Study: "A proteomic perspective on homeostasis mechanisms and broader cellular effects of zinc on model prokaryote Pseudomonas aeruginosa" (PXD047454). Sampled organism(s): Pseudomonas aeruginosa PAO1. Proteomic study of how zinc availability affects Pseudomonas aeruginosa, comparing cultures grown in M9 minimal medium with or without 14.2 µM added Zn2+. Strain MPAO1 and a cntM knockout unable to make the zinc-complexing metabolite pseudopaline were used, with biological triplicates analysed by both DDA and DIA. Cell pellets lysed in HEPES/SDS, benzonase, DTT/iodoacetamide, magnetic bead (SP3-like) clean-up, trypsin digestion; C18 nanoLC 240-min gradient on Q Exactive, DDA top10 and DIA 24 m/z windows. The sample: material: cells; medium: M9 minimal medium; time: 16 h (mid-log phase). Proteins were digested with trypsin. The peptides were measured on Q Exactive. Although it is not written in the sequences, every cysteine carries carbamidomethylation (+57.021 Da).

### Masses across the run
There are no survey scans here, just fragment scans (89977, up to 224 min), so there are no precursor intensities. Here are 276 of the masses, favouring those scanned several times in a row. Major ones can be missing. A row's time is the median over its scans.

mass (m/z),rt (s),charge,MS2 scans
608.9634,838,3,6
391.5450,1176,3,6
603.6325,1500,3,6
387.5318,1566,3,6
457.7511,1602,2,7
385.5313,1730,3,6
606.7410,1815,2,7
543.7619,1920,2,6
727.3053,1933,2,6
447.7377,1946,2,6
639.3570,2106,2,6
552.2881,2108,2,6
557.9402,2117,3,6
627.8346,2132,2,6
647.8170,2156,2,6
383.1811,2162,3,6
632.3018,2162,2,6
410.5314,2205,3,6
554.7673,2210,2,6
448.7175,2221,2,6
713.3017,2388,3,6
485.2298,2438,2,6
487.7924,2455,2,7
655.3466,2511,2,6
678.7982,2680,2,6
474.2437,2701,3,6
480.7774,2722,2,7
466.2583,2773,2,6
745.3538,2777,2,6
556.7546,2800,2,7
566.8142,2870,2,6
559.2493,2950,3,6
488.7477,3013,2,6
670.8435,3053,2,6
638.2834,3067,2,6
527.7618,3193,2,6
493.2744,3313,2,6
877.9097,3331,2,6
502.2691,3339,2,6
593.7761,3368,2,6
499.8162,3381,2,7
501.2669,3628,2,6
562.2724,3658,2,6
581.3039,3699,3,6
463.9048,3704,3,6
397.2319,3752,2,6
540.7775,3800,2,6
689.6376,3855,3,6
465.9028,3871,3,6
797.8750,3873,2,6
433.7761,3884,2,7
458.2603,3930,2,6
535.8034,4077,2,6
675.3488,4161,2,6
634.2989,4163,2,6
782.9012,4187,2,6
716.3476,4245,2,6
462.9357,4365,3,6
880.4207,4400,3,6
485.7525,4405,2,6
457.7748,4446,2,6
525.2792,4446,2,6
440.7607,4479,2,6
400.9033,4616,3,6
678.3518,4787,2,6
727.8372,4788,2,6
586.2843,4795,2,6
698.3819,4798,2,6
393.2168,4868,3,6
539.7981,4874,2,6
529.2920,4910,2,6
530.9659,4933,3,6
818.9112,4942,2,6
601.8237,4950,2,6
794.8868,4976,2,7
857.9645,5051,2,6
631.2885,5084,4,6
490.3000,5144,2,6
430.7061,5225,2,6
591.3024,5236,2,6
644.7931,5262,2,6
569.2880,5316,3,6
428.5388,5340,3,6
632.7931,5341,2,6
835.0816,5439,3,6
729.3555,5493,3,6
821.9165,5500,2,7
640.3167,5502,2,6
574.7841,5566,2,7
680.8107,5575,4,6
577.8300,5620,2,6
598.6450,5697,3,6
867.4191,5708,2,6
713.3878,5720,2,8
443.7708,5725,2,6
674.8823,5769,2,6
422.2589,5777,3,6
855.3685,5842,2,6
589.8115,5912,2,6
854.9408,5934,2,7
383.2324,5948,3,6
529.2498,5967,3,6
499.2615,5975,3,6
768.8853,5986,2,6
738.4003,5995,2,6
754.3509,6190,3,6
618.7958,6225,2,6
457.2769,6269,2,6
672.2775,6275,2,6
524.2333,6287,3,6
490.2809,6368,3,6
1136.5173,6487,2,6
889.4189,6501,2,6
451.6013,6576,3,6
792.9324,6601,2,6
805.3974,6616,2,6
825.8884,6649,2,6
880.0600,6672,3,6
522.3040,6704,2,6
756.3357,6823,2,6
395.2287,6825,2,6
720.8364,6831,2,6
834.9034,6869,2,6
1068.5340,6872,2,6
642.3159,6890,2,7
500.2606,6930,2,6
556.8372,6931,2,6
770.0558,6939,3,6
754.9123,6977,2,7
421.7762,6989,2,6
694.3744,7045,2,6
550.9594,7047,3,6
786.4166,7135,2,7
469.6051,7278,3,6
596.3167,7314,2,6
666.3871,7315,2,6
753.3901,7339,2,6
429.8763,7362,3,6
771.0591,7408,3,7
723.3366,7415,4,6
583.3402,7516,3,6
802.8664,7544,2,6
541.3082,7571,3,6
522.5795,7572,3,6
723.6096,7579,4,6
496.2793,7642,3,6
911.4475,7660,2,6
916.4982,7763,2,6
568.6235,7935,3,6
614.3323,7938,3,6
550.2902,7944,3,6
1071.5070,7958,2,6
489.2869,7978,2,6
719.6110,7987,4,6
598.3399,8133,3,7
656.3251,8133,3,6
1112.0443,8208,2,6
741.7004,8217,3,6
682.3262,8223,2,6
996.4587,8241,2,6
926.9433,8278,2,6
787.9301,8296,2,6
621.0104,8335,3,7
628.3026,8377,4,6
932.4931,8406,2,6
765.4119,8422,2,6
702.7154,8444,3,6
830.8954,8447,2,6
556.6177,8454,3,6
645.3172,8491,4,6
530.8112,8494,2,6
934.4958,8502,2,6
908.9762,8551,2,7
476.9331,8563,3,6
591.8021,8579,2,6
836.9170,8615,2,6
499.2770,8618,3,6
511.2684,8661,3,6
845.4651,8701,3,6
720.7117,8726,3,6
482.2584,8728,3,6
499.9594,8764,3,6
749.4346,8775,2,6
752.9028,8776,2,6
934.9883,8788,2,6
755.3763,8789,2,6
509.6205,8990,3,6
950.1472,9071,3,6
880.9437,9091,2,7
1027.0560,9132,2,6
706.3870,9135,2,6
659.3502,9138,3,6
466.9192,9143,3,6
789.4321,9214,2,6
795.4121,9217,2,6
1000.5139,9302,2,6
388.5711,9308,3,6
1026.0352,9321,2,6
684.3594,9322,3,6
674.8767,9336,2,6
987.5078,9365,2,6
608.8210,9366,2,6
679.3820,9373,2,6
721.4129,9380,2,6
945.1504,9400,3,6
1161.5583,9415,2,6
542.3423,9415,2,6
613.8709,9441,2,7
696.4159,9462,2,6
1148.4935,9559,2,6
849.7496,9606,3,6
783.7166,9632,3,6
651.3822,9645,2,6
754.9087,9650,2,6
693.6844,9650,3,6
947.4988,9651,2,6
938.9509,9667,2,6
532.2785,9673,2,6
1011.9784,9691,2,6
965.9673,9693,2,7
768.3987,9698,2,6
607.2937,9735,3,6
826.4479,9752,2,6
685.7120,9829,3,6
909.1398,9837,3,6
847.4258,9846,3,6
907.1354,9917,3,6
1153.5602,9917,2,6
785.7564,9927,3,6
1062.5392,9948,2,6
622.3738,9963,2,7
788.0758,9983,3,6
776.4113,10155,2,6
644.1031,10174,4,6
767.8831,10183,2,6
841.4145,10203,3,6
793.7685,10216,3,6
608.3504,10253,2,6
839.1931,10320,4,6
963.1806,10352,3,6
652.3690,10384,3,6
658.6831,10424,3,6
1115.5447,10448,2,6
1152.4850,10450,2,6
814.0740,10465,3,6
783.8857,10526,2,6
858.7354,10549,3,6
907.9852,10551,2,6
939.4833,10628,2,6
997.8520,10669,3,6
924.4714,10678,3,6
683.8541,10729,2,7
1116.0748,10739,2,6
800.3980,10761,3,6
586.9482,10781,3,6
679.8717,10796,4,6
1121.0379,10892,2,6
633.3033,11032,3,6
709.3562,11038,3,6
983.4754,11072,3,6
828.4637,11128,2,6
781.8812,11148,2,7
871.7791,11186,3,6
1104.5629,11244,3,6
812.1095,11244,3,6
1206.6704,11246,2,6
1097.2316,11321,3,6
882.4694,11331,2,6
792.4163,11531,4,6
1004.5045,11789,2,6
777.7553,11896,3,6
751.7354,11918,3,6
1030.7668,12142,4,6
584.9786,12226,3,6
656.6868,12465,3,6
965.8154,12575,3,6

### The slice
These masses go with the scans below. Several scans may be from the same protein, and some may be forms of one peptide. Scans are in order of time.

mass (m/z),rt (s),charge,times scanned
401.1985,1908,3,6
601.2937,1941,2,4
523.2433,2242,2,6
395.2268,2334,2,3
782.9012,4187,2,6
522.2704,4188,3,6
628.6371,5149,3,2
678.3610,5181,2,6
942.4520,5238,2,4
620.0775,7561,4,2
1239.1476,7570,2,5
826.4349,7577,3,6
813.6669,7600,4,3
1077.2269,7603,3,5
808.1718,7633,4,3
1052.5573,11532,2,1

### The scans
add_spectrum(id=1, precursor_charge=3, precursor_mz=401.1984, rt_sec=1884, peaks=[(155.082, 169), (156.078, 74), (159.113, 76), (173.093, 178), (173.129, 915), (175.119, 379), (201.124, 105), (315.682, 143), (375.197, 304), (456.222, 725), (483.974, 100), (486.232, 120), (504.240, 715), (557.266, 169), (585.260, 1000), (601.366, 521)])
Fragment assignments:
y1	175.119
y3	375.197
b4	456.222
y4-H2O	486.232
y4	504.240
a5	557.266
b5	585.260
First choice: RSPDEIEAER
Confidence: very high
From: Translation initiation factor IF-2 (infB, Q9HV55)

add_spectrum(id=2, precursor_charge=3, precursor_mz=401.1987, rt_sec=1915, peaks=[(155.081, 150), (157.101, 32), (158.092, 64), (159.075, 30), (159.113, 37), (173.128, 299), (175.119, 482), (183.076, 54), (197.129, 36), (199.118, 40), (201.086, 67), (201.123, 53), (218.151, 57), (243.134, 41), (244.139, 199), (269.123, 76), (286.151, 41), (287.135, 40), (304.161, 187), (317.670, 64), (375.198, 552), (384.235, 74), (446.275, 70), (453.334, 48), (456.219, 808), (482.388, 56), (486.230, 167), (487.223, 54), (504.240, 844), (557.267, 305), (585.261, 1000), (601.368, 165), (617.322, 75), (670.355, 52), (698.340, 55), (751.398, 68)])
Same precursor as scan 1. Recurring here: that scan's b4, b5, y1, y3 and y4.
Fragment assignments:
y1-NH3	158.092
y1	175.119
int EA-H2O	183.076
int EA	201.086
int EI	243.134
b2	244.139
y2-H2O	286.151
y2-NH3	287.135
y2	304.161
y3	375.198
b4	456.219
y4-H2O	486.230
y4	504.240
a5	557.267
b5	585.261
y5	617.322
a6	670.355
b6	698.340
First choice: RSPDEIEAER
Confidence: very high
From: Translation initiation factor IF-2 (infB, Q9HV55)

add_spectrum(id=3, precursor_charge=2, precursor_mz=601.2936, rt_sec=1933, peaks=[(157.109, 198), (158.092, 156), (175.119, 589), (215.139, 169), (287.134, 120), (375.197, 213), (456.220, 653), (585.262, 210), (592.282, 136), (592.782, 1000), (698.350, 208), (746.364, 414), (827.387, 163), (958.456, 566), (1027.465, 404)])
The same neutral mass as scan 1, in a different charge state. Shared peaks include scan 1's b4, b5, y1 and y3.
Fragment assignments:
y1-H2O	157.109
y1-NH3	158.092
y1	175.119
y2-NH3	287.134
y3	375.197
b4	456.220
b5	585.262
precursor-H2O++	592.282
precursor-NH3++	592.782
b6	698.350
y6	746.364
b7	827.387
y8	958.456
b9	1027.465
First choice: RSPDEIEAER
Confidence: very high
From: Translation initiation factor IF-2 (infB, Q9HV55)

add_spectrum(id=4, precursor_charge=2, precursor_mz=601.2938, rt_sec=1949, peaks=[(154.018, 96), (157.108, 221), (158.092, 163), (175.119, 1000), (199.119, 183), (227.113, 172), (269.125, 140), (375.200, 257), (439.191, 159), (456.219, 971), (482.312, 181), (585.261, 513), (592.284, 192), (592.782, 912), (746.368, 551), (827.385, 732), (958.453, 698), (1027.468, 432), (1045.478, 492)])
Same neutral mass as scan 1, at another charge. The peaks in common include that scan's b4, b5, y1 and y3.
Fragment assignments:
y1-H2O	157.108
y1-NH3	158.092
y1	175.119
b2-NH3	227.113
y3	375.200
b4-NH3	439.191
b4	456.219
b5	585.261
precursor-H2O++	592.284
precursor-NH3++	592.782
y6	746.368
b7	827.385
y8	958.453
b9	1027.468
y9	1045.478
First choice: RSPDEIEAER
Confidence: very high
From: Translation initiation factor IF-2 (infB, Q9HV55)

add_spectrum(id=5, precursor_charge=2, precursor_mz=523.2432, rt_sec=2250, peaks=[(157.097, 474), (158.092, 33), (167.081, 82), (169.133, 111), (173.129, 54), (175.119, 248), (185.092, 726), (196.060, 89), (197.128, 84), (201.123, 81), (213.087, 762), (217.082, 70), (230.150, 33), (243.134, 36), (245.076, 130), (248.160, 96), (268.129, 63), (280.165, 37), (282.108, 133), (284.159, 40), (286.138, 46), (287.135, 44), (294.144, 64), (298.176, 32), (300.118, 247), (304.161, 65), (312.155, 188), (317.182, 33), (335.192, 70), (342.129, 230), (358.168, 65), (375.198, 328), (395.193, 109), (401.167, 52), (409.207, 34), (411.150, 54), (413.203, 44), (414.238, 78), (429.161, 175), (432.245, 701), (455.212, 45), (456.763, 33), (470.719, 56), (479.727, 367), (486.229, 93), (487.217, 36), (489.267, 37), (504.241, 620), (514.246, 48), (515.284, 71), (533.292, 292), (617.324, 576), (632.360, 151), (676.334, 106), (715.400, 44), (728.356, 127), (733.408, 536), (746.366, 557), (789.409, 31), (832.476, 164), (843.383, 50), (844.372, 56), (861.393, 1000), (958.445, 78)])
Relative to scan 3, this peptide measures about 156.10 Da lighter. The peaks in common include that scan's y1, y3, y6 and y8. Moved by the same mass: scan 3's b4 to 300.118 (b3 here), b5 to 429.161 (b4 here).
Fragment assignments:
a2	157.097
y1-NH3	158.092
b2-H2O	167.081
y1	175.119
b2	185.092
int PD	213.087
int DE-CO	217.082
int EI	243.134
int DE	245.076
b3-H2O	282.108
y2-NH3	287.135
b3	300.118
y2	304.161
int PDE	342.129
y3-NH3	358.168
y3	375.198
a4	401.167
b4-H2O	411.150
b4	429.161
int PDEI	455.212
y8-H2O++	470.719
y8++	479.727
y4-H2O	486.229
y4-NH3	487.217
y4	504.241
y5	617.324
y6-H2O	728.356
y6	746.366
y7-H2O	843.383
y7-NH3	844.372
y7	861.393
y8	958.445
First choice: SPDEIEAER
Confidence: very high
From: Translation initiation factor IF-2 (infB, Q9HV55)

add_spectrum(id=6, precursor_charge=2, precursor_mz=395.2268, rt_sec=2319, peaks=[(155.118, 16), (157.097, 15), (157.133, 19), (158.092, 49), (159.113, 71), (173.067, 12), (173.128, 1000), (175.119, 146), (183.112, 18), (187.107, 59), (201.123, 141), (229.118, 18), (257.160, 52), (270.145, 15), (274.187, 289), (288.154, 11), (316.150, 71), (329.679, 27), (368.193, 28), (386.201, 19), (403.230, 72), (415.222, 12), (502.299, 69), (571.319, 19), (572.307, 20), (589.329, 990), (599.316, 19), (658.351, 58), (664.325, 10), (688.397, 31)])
Fragment assignments:
y1-NH3	158.092
int VS-CO	159.113
a2	173.128
y1	175.119
b2-H2O	183.112
int VS	187.107
b2	201.123
int VE	229.118
y2-NH3	257.160
b3-H2O	270.145
y2	274.187
b3	288.154
int SVE	316.150
y3-NH3	386.201
y3	403.230
y4	502.299
y5-H2O	571.319
y5-NH3	572.307
y5	589.329
y6	688.397
First choice: TVSVEVR
Confidence: very high
From: Translation initiation factor IF-2 (infB, Q9HV55)

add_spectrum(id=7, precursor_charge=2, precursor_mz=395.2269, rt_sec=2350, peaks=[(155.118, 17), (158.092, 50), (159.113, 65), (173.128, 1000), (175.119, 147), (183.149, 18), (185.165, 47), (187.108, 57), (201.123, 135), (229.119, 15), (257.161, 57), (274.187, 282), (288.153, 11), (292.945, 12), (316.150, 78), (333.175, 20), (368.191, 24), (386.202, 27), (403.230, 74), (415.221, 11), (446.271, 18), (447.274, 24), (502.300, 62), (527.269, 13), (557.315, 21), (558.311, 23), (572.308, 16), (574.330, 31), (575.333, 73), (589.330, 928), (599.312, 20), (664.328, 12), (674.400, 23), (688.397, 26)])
The same precursor as scan 6. Shared peaks include scan 6's b2, b3, y1, y2, y3, y4, y5 and y6.
Fragment assignments:
y1-NH3	158.092
int VS-CO	159.113
a2	173.128
y1	175.119
int VS	187.108
b2	201.123
int VE	229.119
y2-NH3	257.161
y2	274.187
b3	288.153
int SVE	316.150
y3-NH3	386.202
y3	403.230
int VSVE	415.221
y4	502.300
y5-NH3	572.308
y5	589.330
y6	688.397
First choice: TVSVEVR
Confidence: very high
From: Translation initiation factor IF-2 (infB, Q9HV55)

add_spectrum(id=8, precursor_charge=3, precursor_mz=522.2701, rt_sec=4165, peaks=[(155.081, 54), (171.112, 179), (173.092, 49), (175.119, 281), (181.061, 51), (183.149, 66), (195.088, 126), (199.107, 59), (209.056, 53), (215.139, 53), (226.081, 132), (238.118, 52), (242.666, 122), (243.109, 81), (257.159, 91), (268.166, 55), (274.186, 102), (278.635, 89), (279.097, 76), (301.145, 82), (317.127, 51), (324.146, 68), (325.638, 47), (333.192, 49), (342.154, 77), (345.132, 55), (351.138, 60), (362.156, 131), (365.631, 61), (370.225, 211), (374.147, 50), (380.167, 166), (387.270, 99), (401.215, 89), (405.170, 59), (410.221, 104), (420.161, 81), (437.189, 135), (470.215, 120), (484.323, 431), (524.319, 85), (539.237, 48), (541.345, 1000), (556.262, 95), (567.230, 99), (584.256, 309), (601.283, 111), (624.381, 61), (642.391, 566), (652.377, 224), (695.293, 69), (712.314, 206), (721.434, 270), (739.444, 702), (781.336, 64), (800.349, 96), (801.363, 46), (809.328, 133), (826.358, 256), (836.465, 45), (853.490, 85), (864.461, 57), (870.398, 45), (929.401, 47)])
Fragment assignments:
int GP	155.081
int PT-CO	171.112
y1	175.119
int HG	195.088
int PT	199.107
b2-NH3	226.081
y4++	242.666
b2	243.109
y2-NH3	257.159
int GPI	268.166
y2	274.186
int HGF	342.154
b3-H2O	362.156
y7++	370.225
b3	380.167
y3	387.270
b7-NH3++	405.170
b4-NH3	420.161
b4	437.189
int QHGF	470.215
y4	484.323
y5-NH3	524.319
y5	541.345
a5	556.262
b5-NH3	567.230
b5	584.256
y6-H2O	624.381
y6	642.391
b6-NH3	695.293
b6	712.314
y7-H2O	721.434
y7	739.444
b7-NH3	809.328
b7	826.358
y8-NH3	836.465
y8	853.490
First choice: NQHGFQNPTGPIVR
Confidence: very high
From: Translation initiation factor IF-2 (infB, Q9HV55)

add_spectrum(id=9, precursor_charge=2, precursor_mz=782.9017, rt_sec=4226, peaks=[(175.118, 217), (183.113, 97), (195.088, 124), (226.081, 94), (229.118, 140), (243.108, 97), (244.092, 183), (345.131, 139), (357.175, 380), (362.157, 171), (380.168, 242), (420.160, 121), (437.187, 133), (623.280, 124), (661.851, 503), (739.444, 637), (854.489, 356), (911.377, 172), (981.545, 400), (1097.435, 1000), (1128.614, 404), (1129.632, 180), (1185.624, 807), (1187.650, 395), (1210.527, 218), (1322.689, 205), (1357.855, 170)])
The same neutral mass as scan 8, at another charge. The peaks in common include that scan's b2, b3, b4, y1 and y7.
Fragment assignments:
y1	175.118
int HG	195.088
b2-NH3	226.081
b2	243.108
b3-H2O	362.157
b3	380.168
b4-NH3	420.160
b4	437.187
y12++	661.851
y7	739.444
y9	981.545
y10	1128.614
y11	1185.624
y12	1322.689
First choice: NQHGFQNPTGPIVR
Confidence: high
From: Translation initiation factor IF-2 (infB, Q9HV55)

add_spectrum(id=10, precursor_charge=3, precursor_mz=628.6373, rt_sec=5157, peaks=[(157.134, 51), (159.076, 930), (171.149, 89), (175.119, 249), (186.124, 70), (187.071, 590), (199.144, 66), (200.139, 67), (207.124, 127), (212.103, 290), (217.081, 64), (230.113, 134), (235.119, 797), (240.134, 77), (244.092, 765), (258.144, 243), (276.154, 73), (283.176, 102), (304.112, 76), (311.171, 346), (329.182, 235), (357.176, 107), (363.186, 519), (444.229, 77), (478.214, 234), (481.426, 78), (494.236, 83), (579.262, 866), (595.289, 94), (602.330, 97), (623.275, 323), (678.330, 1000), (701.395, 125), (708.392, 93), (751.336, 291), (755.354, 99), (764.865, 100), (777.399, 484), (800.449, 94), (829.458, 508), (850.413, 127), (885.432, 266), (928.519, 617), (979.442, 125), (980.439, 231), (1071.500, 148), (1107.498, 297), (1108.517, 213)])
Fragment assignments:
a2	159.076
int VV-CO	171.149
b2	187.071
int VV	199.144
int PH-CO	207.124
int TD	217.081
int PH	235.119
b3	244.092
y2-H2O	258.144
y2	276.154
int TDS	304.112
a4	329.182
b4	357.176
y3	363.186
y8-H2O++	444.229
y4	478.214
int PHTSA	494.236
y5	579.262
int PHTSAE	623.275
y6	678.330
y14-H2O++	755.354
y7	777.399
b9	850.413
b10	979.442
b11	1107.498
First choice: DAGLPHTSAEQVVTDSEK
Confidence: very high
From: Translation initiation factor IF-2 (infB, Q9HV55)

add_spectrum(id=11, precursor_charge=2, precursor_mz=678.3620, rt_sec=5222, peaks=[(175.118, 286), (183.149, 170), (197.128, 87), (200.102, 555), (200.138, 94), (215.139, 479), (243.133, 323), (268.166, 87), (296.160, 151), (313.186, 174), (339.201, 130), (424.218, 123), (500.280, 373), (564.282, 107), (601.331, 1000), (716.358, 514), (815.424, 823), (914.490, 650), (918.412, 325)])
Fragment assignments:
y1	175.118
int PV	197.128
int AQ	200.102
a2	215.139
b2	243.133
b3-H2O	296.160
int LAQ	313.186
b4-H2O	424.218
y4	500.280
y5	601.331
y6	716.358
y7	815.424
y8	914.490
First choice: ELAQVVDTPVER
Confidence: very high
From: Translation initiation factor IF-2 (infB, Q9HV55)

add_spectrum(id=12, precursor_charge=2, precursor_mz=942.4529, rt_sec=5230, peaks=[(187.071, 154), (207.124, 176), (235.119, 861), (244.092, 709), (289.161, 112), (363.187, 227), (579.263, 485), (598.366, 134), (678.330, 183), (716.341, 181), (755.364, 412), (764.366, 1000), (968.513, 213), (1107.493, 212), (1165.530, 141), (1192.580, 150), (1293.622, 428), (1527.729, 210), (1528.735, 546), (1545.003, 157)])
Same neutral mass as scan 10, in a different charge state. Shared peaks include scan 10's b2, b3, b11, y3, y5 and y6.
Fragment assignments:
b2	187.071
int PH-CO	207.124
int PH	235.119
b3	244.092
y3	363.187
y5	579.263
y6	678.330
y14-H2O++	755.364
y14++	764.366
b11	1107.493
y11	1192.580
y12	1293.622
y14	1527.729
First choice: DAGLPHTSAEQVVTDSEK
Confidence: very high
From: Translation initiation factor IF-2 (infB, Q9HV55)

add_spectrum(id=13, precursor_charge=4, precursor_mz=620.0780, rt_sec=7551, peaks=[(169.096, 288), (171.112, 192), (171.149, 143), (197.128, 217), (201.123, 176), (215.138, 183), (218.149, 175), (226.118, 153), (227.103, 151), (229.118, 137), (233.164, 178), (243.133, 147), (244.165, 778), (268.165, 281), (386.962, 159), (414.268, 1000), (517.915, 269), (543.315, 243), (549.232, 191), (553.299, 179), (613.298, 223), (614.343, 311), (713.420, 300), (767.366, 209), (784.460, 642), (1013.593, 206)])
Fragment assignments:
int PA	169.096
int AV	171.112
int PV	197.128
y2-NH3	201.123
y2	218.149
int EP	227.103
int PAV	268.165
y4	414.268
y5	543.315
int PAVVAD	553.299
b7	613.298
y6	614.343
y7	713.420
b9-H2O	767.366
y8	784.460
First choice: AAQEAAATAGAEPAVVADVAVAEPVAK
Confidence: high
From: Translation initiation factor IF-2 (infB, Q9HV55)

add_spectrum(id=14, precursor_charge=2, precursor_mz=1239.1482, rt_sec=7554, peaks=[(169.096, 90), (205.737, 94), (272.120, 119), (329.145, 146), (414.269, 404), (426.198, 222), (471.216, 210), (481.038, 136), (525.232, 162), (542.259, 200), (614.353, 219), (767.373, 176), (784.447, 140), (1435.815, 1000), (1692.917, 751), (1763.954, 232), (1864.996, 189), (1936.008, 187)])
Same neutral mass as scan 13, in a different charge state and at about the same time. The peaks in common include that scan's y4, y6 and y8.
Fragment assignments:
int PA	169.096
int AQE	329.145
y4	414.269
b5	471.216
b6-NH3	525.232
b6	542.259
y6	614.353
b9-H2O	767.373
y8	784.447
y15	1435.815
y18	1692.917
y19	1763.954
y20	1864.996
y21	1936.008
First choice: AAQEAAATAGAEPAVVADVAVAEPVAK
Confidence: high
From: Translation initiation factor IF-2 (infB, Q9HV55)

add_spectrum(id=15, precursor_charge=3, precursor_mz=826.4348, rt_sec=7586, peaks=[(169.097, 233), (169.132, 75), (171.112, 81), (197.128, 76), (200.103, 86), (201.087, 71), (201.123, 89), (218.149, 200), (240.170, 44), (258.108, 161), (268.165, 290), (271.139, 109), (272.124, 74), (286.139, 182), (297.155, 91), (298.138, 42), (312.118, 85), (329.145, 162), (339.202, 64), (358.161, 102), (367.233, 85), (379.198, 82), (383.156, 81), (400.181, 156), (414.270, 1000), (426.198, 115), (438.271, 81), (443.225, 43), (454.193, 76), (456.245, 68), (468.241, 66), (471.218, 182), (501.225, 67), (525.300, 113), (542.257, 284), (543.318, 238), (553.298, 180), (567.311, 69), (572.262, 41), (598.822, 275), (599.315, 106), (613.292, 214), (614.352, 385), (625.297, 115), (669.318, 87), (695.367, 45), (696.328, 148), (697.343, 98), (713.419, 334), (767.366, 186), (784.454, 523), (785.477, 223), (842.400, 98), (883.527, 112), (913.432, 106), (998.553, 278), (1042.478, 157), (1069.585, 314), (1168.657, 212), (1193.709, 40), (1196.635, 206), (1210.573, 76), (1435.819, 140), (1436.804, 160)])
The same neutral mass as scan 13, at another charge. Recurring here: that scan's b7, y2, y4, y5, y6, y7 and y8.
Fragment assignments:
int PA	169.097
int PV-CO	169.132
int AV	171.112
int PV	197.128
int AQ	200.103
int EA	201.087
y2-NH3	201.123
y2	218.149
int QE	258.108
int PAV	268.165
b3	271.139
int EAA	272.124
int VAD	286.139
int AEP	298.138
int AQE	329.145
int PAVV	367.233
b4-NH3	383.156
b4	400.181
y4	414.270
int PAVVA	438.271
a5	443.225
b5-NH3	454.193
b5	471.218
y5-H2O	525.300
b6	542.257
y5	543.318
int PAVVAD	553.298
b7	613.292
y6	614.352
b8-H2O	696.328
y7	713.419
b9-H2O	767.366
y8	784.454
b10	842.400
y9	883.527
b11	913.432
y10	998.553
b12	1042.478
y11	1069.585
y12	1168.657
b14	1210.573
y15	1435.819
First choice: AAQEAAATAGAEPAVVADVAVAEPVAK
Confidence: very high
From: Translation initiation factor IF-2 (infB, Q9HV55)

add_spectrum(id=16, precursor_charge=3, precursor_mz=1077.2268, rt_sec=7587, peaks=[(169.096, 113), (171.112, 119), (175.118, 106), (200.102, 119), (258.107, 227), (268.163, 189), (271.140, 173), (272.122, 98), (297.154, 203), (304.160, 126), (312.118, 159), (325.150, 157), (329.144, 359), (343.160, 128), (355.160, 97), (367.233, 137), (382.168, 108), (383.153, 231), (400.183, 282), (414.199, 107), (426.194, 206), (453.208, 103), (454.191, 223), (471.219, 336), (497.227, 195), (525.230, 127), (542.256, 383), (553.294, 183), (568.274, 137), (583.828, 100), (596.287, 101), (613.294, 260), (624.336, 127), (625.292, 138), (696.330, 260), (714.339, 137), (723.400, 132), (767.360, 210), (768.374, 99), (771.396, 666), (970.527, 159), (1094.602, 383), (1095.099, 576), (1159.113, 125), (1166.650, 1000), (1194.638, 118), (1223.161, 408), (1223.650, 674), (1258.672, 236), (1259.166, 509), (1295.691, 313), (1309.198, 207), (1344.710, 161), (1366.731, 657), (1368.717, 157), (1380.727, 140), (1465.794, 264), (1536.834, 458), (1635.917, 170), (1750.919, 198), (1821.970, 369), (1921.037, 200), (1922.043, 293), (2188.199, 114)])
Against scan 13, this peptide measures about 752.38 Da heavier. Recurring here: that scan's b7. Moved by the same mass: scan 13's y2 to 970.527 (y9 here), y4 to 1166.650 (y11 here), y5 to 1295.691 (y12 here), y6 to 1366.731 (y13 here), y7 to 1465.794 (y14 here).
Fragment assignments:
int PA	169.096
int AV	171.112
y1	175.118
int AQ	200.102
int QE	258.107
int PAV	268.163
b3	271.140
int EAA	272.122
y2	304.160
int AQE	329.144
int EAAA	343.160
int GAEP	355.160
int PAVV	367.233
b4-H2O	382.168
b4-NH3	383.153
b4	400.183
b5-H2O	453.208
b5-NH3	454.191
b5	471.219
b6-NH3	525.230
b6	542.256
int PAVVAD	553.294
y11++	583.828
b7	613.294
b8-H2O	696.330
b8	714.339
b9-H2O	767.360
y7	771.396
y9	970.527
y22++	1094.602
y22++ M+1	1095.099
y23++	1159.113
y11	1166.650
y24++	1194.638
y25++	1223.161
y26++	1258.672
y26++ M+1	1259.166
y12	1295.691
y27++	1309.198
y28++	1344.710
y13	1366.731
y14	1465.794
y15	1536.834
y16	1635.917
y17	1750.919
y18	1821.970
y19	1921.037
y19 M+1	1922.043
y22	2188.199
First choice: AAQEAAATAGAEPAVVADVAVAEPVAKPAAVEER
Confidence: very high
From: Translation initiation factor IF-2 (infB, Q9HV55)

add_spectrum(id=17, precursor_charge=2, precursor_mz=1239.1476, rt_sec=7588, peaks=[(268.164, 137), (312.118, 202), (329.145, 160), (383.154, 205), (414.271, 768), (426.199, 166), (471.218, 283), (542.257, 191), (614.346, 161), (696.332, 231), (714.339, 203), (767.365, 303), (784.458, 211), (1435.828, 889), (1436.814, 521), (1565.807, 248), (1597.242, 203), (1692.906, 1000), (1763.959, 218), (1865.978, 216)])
The same precursor as scan 14. Recurring here: scan 14's b5, b6, y4, y6, y8, y15, y18 and y19.
Fragment assignments:
int PAV	268.164
int AQE	329.145
b4-NH3	383.154
y4	414.271
b5	471.218
b6	542.257
y6	614.346
b8-H2O	696.332
b8	714.339
b9-H2O	767.365
y8	784.458
y15	1435.828
y18	1692.906
y19	1763.959
First choice: AAQEAAATAGAEPAVVADVAVAEPVAK
Confidence: high
From: Translation initiation factor IF-2 (infB, Q9HV55)

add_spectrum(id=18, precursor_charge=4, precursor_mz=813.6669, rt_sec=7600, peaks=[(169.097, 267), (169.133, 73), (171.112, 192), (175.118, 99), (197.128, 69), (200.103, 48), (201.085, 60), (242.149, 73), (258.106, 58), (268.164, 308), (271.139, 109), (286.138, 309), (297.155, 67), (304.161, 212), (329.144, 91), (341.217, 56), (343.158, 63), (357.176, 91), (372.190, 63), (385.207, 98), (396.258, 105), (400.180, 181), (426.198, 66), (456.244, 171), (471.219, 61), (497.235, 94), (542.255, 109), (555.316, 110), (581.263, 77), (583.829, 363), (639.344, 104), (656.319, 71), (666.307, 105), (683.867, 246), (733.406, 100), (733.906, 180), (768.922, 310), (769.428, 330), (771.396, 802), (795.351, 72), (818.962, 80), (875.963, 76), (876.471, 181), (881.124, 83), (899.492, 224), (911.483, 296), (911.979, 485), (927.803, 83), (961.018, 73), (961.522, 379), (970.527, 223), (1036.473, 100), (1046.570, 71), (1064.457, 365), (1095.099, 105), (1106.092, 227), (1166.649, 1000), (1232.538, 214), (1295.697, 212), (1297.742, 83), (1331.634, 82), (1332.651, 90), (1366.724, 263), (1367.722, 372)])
Relative to scan 16, the neutral mass is about 21.98 Da heavier. The peaks in common include that scan's y1, y2, y7, y9, y11, y11++, y12 and y13.
Fragment assignments:
int PA	169.097
int PV-CO	169.133
int AV	171.112
y1	175.118
int PV	197.128
int AQ	200.103
int EA	201.085
int AVA	242.149
int QE	258.106
int PAV	268.164
b3	271.139
int VAD	286.138
y2	304.161
int AQE	329.144
int AVVA	341.217
int EAAA	343.158
int ADVA	357.176
int VVAD	385.207
int PVAK	396.258
b4	400.180
y13+++	456.244
b5	471.219
b6	542.255
y11++	583.829
y12-H2O++	639.344
y13++	683.867
y14++	733.406
y15++	768.922
y15++ M+1	769.428
y7	771.396
y17++	875.963
y8	899.492
y18++	911.483
y18++ M+1	911.979
y29+++	927.803
y19++	961.018
y9	970.527
b12	1064.457
y11	1166.649
b14	1232.538
y12	1295.697
y13	1366.724
y13 M+1	1367.722
First choice: AAQEAAATAGAEPAVVADVAVAEPVAKPAAVEER with a sodium ion in place of a proton (+21.982 Da) (unlocalised)
Confidence: high
From: Translation initiation factor IF-2 (infB, Q9HV55)

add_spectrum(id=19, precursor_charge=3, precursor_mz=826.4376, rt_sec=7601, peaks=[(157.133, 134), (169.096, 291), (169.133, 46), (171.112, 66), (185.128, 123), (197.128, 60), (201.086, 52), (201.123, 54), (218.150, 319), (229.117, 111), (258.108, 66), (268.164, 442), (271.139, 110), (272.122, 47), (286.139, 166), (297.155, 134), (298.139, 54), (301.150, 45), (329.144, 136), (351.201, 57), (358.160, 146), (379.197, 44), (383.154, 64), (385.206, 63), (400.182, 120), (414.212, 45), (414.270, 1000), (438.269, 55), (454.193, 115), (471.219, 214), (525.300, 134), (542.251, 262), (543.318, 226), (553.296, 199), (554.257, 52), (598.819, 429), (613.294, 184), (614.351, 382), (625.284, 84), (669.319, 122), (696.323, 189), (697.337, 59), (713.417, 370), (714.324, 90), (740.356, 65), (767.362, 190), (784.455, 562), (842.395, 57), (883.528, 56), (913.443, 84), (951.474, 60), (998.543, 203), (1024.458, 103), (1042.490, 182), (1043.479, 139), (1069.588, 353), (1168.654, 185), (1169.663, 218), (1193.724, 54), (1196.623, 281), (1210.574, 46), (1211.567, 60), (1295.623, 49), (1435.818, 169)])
Same neutral mass as scan 13, at another charge. Shared peaks include scan 13's b7, y2, y4, y5, y6, y7 and y8.
Fragment assignments:
int PA	169.096
int PV-CO	169.133
int AV	171.112
int PV	197.128
int EA	201.086
y2-NH3	201.123
y2	218.150
int QE	258.108
int PAV	268.164
b3	271.139
int EAA	272.122
int VAD	286.139
int AEP	298.139
int ATAG	301.150
int AQE	329.144
b4-NH3	383.154
int VVAD	385.206
b4	400.182
y4	414.270
int PAVVA	438.269
b5-NH3	454.193
b5	471.219
y5-H2O	525.300
b6	542.251
y5	543.318
int PAVVAD	553.296
b7	613.294
y6	614.351
b8-H2O	696.323
y7	713.417
b9-H2O	767.362
y8	784.455
b10	842.395
y9	883.528
b11	913.443
y10	998.543
b12-H2O	1024.458
b12	1042.490
y11	1069.588
y12	1168.654
y12 M+1	1169.663
b14	1210.574
b14 M+1	1211.567
y15	1435.818
First choice: AAQEAAATAGAEPAVVADVAVAEPVAK
Confidence: very high
From: Translation initiation factor IF-2 (infB, Q9HV55)

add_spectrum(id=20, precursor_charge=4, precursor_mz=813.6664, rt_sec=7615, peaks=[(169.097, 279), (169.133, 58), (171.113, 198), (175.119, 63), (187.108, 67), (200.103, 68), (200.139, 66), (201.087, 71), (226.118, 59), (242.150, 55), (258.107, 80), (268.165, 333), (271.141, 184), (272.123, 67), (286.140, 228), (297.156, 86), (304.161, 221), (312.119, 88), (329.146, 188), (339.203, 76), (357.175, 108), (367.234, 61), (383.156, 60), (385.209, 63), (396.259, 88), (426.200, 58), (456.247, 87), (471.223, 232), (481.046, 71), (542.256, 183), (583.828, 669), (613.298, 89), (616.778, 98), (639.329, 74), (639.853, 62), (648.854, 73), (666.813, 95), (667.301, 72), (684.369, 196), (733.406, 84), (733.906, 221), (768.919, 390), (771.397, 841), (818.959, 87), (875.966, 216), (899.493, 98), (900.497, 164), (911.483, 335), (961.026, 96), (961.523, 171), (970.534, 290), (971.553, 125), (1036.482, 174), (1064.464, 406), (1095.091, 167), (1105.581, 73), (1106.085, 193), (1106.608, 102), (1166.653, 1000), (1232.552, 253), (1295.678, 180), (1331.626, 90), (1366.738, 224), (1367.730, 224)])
The same precursor as scan 18 and at about the same time. Shared peaks include scan 18's y12, y13, y13+++, y14++, y15++, y17++, y18++ and y19++.
Fragment assignments:
int PA	169.097
int AV	171.113
y1	175.119
int AQ	200.103
int AK	200.139
int EA	201.087
int AVA	242.150
int QE	258.107
int PAV	268.165
b3	271.141
int EAA	272.123
int VAD	286.140
y2	304.161
int AQE	329.146
int PAAV	339.203
int ADVA	357.175
int PAVV	367.234
b4-NH3	383.156
int VVAD	385.209
int PVAK	396.259
y13+++	456.247
b5	471.223
b6	542.256
y11++	583.828
b7	613.298
y14++	733.406
y15++	768.919
y7	771.397
y17++	875.966
y8	899.493
y18++	911.483
y19++	961.026
y19++ M+1	961.523
y9	970.534
b12	1064.464
y11	1166.653
b14	1232.552
y12	1295.678
b15	1331.626
y13	1366.738
y13 M+1	1367.730
First choice: AAQEAAATAGAEPAVVADVAVAEPVAKPAAVEER plus a sodium ion in place of a proton (+21.982 Da), site not determined
Confidence: high
From: Translation initiation factor IF-2 (infB, Q9HV55)

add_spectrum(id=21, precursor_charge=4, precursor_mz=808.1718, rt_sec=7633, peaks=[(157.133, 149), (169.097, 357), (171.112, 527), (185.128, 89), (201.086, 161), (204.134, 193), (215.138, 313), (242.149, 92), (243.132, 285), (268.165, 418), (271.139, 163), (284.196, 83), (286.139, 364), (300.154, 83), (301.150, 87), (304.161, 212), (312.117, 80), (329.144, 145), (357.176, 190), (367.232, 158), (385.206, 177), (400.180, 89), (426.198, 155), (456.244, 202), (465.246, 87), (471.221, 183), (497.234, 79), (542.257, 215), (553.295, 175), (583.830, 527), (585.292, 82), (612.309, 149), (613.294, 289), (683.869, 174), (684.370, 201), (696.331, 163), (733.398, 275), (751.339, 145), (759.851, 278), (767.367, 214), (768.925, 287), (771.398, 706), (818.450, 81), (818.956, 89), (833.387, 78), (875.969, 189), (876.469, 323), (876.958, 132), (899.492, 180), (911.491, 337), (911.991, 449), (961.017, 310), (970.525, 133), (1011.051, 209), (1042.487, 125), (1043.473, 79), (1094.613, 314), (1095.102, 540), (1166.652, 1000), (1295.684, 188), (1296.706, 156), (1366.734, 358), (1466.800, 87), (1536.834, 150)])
The same neutral mass as scan 16, in a different charge state. Shared peaks include scan 16's y7, y9, y11, y11++, y12, y13, y15 and y22++.
Fragment assignments:
int PA	169.097
int AV	171.112
int EA	201.086
int AVA	242.149
int PAV	268.165
b3	271.139
int VAD	286.139
int VAE	300.154
int ATAG	301.150
y2	304.161
int AQE	329.144
int ADVA	357.176
int PAVV	367.232
int VVAD	385.206
b4	400.180
y13+++	456.244
b5	471.221
b6	542.257
int PAVVAD	553.295
y11++	583.830
y5-H2O	585.292
b7	613.294
y13++	683.869
y13++ M+1	684.370
b8-H2O	696.331
y14++	733.398
b9-H2O	767.367
y15++	768.925
y7	771.398
y16++	818.450
y16++ M+1	818.956
y17++	875.969
y17++ M+1	876.469
y8	899.492
y18++	911.491
y18++ M+1	911.991
y19++	961.017
y9	970.525
b12	1042.487
y22++	1094.613
y11	1166.652
y12	1295.684
y13	1366.734
y15	1536.834
First choice: AAQEAAATAGAEPAVVADVAVAEPVAKPAAVEER
Confidence: very high
From: Translation initiation factor IF-2 (infB, Q9HV55)

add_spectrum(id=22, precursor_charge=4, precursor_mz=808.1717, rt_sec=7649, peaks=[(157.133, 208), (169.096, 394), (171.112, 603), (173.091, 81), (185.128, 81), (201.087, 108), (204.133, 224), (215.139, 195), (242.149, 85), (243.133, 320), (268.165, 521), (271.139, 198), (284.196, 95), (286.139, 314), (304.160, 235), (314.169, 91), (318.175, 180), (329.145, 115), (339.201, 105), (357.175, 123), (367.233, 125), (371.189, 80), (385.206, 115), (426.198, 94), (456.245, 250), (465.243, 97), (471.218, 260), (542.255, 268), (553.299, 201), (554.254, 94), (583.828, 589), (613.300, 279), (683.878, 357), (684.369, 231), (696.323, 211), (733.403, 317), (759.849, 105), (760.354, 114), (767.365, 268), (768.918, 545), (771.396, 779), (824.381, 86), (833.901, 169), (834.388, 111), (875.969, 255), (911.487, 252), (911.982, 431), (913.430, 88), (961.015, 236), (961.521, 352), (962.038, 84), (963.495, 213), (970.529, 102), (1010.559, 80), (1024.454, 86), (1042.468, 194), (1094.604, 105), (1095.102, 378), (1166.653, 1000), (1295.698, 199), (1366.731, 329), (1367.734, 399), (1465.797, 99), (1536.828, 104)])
The same precursor as scan 21 and at about the same time. Shared peaks include that scan's y13+++, y14++, y15, y15++, y17++, y18++, y19++ and y22++.
Fragment assignments:
int PA	169.096
int AV	171.112
int AT	173.091
int EA	201.087
int AVA	242.149
int PAV	268.165
b3	271.139
int VAD	286.139
y2	304.160
int AQE	329.145
int PAAV	339.201
int ADVA	357.175
int PAVV	367.233
int AVAE	371.189
int VVAD	385.206
y13+++	456.245
b5	471.218
b6	542.255
int PAVVAD	553.299
y11++	583.828
b7	613.300
y13++	683.878
b8-H2O	696.323
y14++	733.403
b9-H2O	767.365
y15++	768.918
y7	771.396
b10-H2O	824.381
y17++	875.969
y18++	911.487
y18++ M+1	911.982
b11	913.430
y19++	961.015
y19++ M+1	961.521
y9	970.529
y20++	1010.559
b12-H2O	1024.454
b12	1042.468
y22++	1094.604
y11	1166.653
y12	1295.698
y13	1366.731
y13 M+1	1367.734
y14	1465.797
y15	1536.828
First choice: AAQEAAATAGAEPAVVADVAVAEPVAKPAAVEER
Confidence: very high
From: Translation initiation factor IF-2 (infB, Q9HV55)

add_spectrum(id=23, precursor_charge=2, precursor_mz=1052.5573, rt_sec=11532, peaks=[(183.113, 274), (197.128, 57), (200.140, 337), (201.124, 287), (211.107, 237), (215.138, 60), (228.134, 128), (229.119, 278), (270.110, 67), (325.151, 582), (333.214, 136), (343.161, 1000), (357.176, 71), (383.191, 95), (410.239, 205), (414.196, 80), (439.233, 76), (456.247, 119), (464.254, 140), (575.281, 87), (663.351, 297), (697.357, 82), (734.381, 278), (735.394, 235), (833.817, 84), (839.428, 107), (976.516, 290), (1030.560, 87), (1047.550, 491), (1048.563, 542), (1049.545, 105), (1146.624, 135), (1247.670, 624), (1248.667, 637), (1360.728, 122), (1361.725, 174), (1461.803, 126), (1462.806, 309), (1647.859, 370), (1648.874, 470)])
Fragment assignments:
int TI-H2O	197.128
int NI-CO	200.140
a2	201.124
b2-H2O	211.107
int TI	215.138
int NI	228.134
b2	229.119
b3-H2O	325.151
y3	333.214
b3	343.161
b4	456.247
y4	464.254
y5-NH3	575.281
y6	663.351
y7	734.381
y9	976.516
y10	1047.550
y11	1146.624
y12	1247.670
y12 M+1	1248.667
y14	1461.803
y14 M+1	1462.806
y16	1647.859
y16 M+1	1648.874
First choice: EVNIGETITVAELAAQMSVK selected as M+1
Confidence: very high
From: Translation initiation factor IF-2 (infB, Q9HV55)

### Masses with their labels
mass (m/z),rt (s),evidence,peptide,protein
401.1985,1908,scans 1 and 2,RSPDEIEAER,infB
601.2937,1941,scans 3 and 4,RSPDEIEAER,infB
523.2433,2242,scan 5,SPDEIEAER,infB
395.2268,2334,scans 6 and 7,TVSVEVR,infB
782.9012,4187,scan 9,NQHGFQNPTGPIVR,infB
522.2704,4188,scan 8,NQHGFQNPTGPIVR,infB
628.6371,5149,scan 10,DAGLPHTSAEQVVTDSEK,infB
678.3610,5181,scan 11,ELAQVVDTPVER,infB
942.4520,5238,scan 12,DAGLPHTSAEQVVTDSEK,infB
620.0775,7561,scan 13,AAQEAAATAGAEPAVVADVAVAEPVAK,infB
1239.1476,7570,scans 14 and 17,AAQEAAATAGAEPAVVADVAVAEPVAK,infB
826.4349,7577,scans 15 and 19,AAQEAAATAGAEPAVVADVAVAEPVAK,infB
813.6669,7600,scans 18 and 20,"AAQEAAATAGAEPAVVADVAVAEPVAKPAAVEER and a sodium ion in place of a proton (+21.982 Da), position not fixed by the fragments",infB
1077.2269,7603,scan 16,AAQEAAATAGAEPAVVADVAVAEPVAKPAAVEER,infB
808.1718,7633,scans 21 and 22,AAQEAAATAGAEPAVVADVAVAEPVAKPAAVEER,infB
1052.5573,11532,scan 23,EVNIGETITVAELAAQMSVK selected as M+1,infB

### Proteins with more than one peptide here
- Scans 1, 2, 3, 4, 5, 6, 7, 8, 9, 10, 11, 12, 13, 14, 15, 16, 17, 18, 19, 20, 21, 22 and 23: 9 peptides of Translation initiation factor IF-2 (infB, Q9HV55). These scans cover residues 8-19, 26-43, 81-87, 95-104, 146-179 and 246-279 of its 840 residues.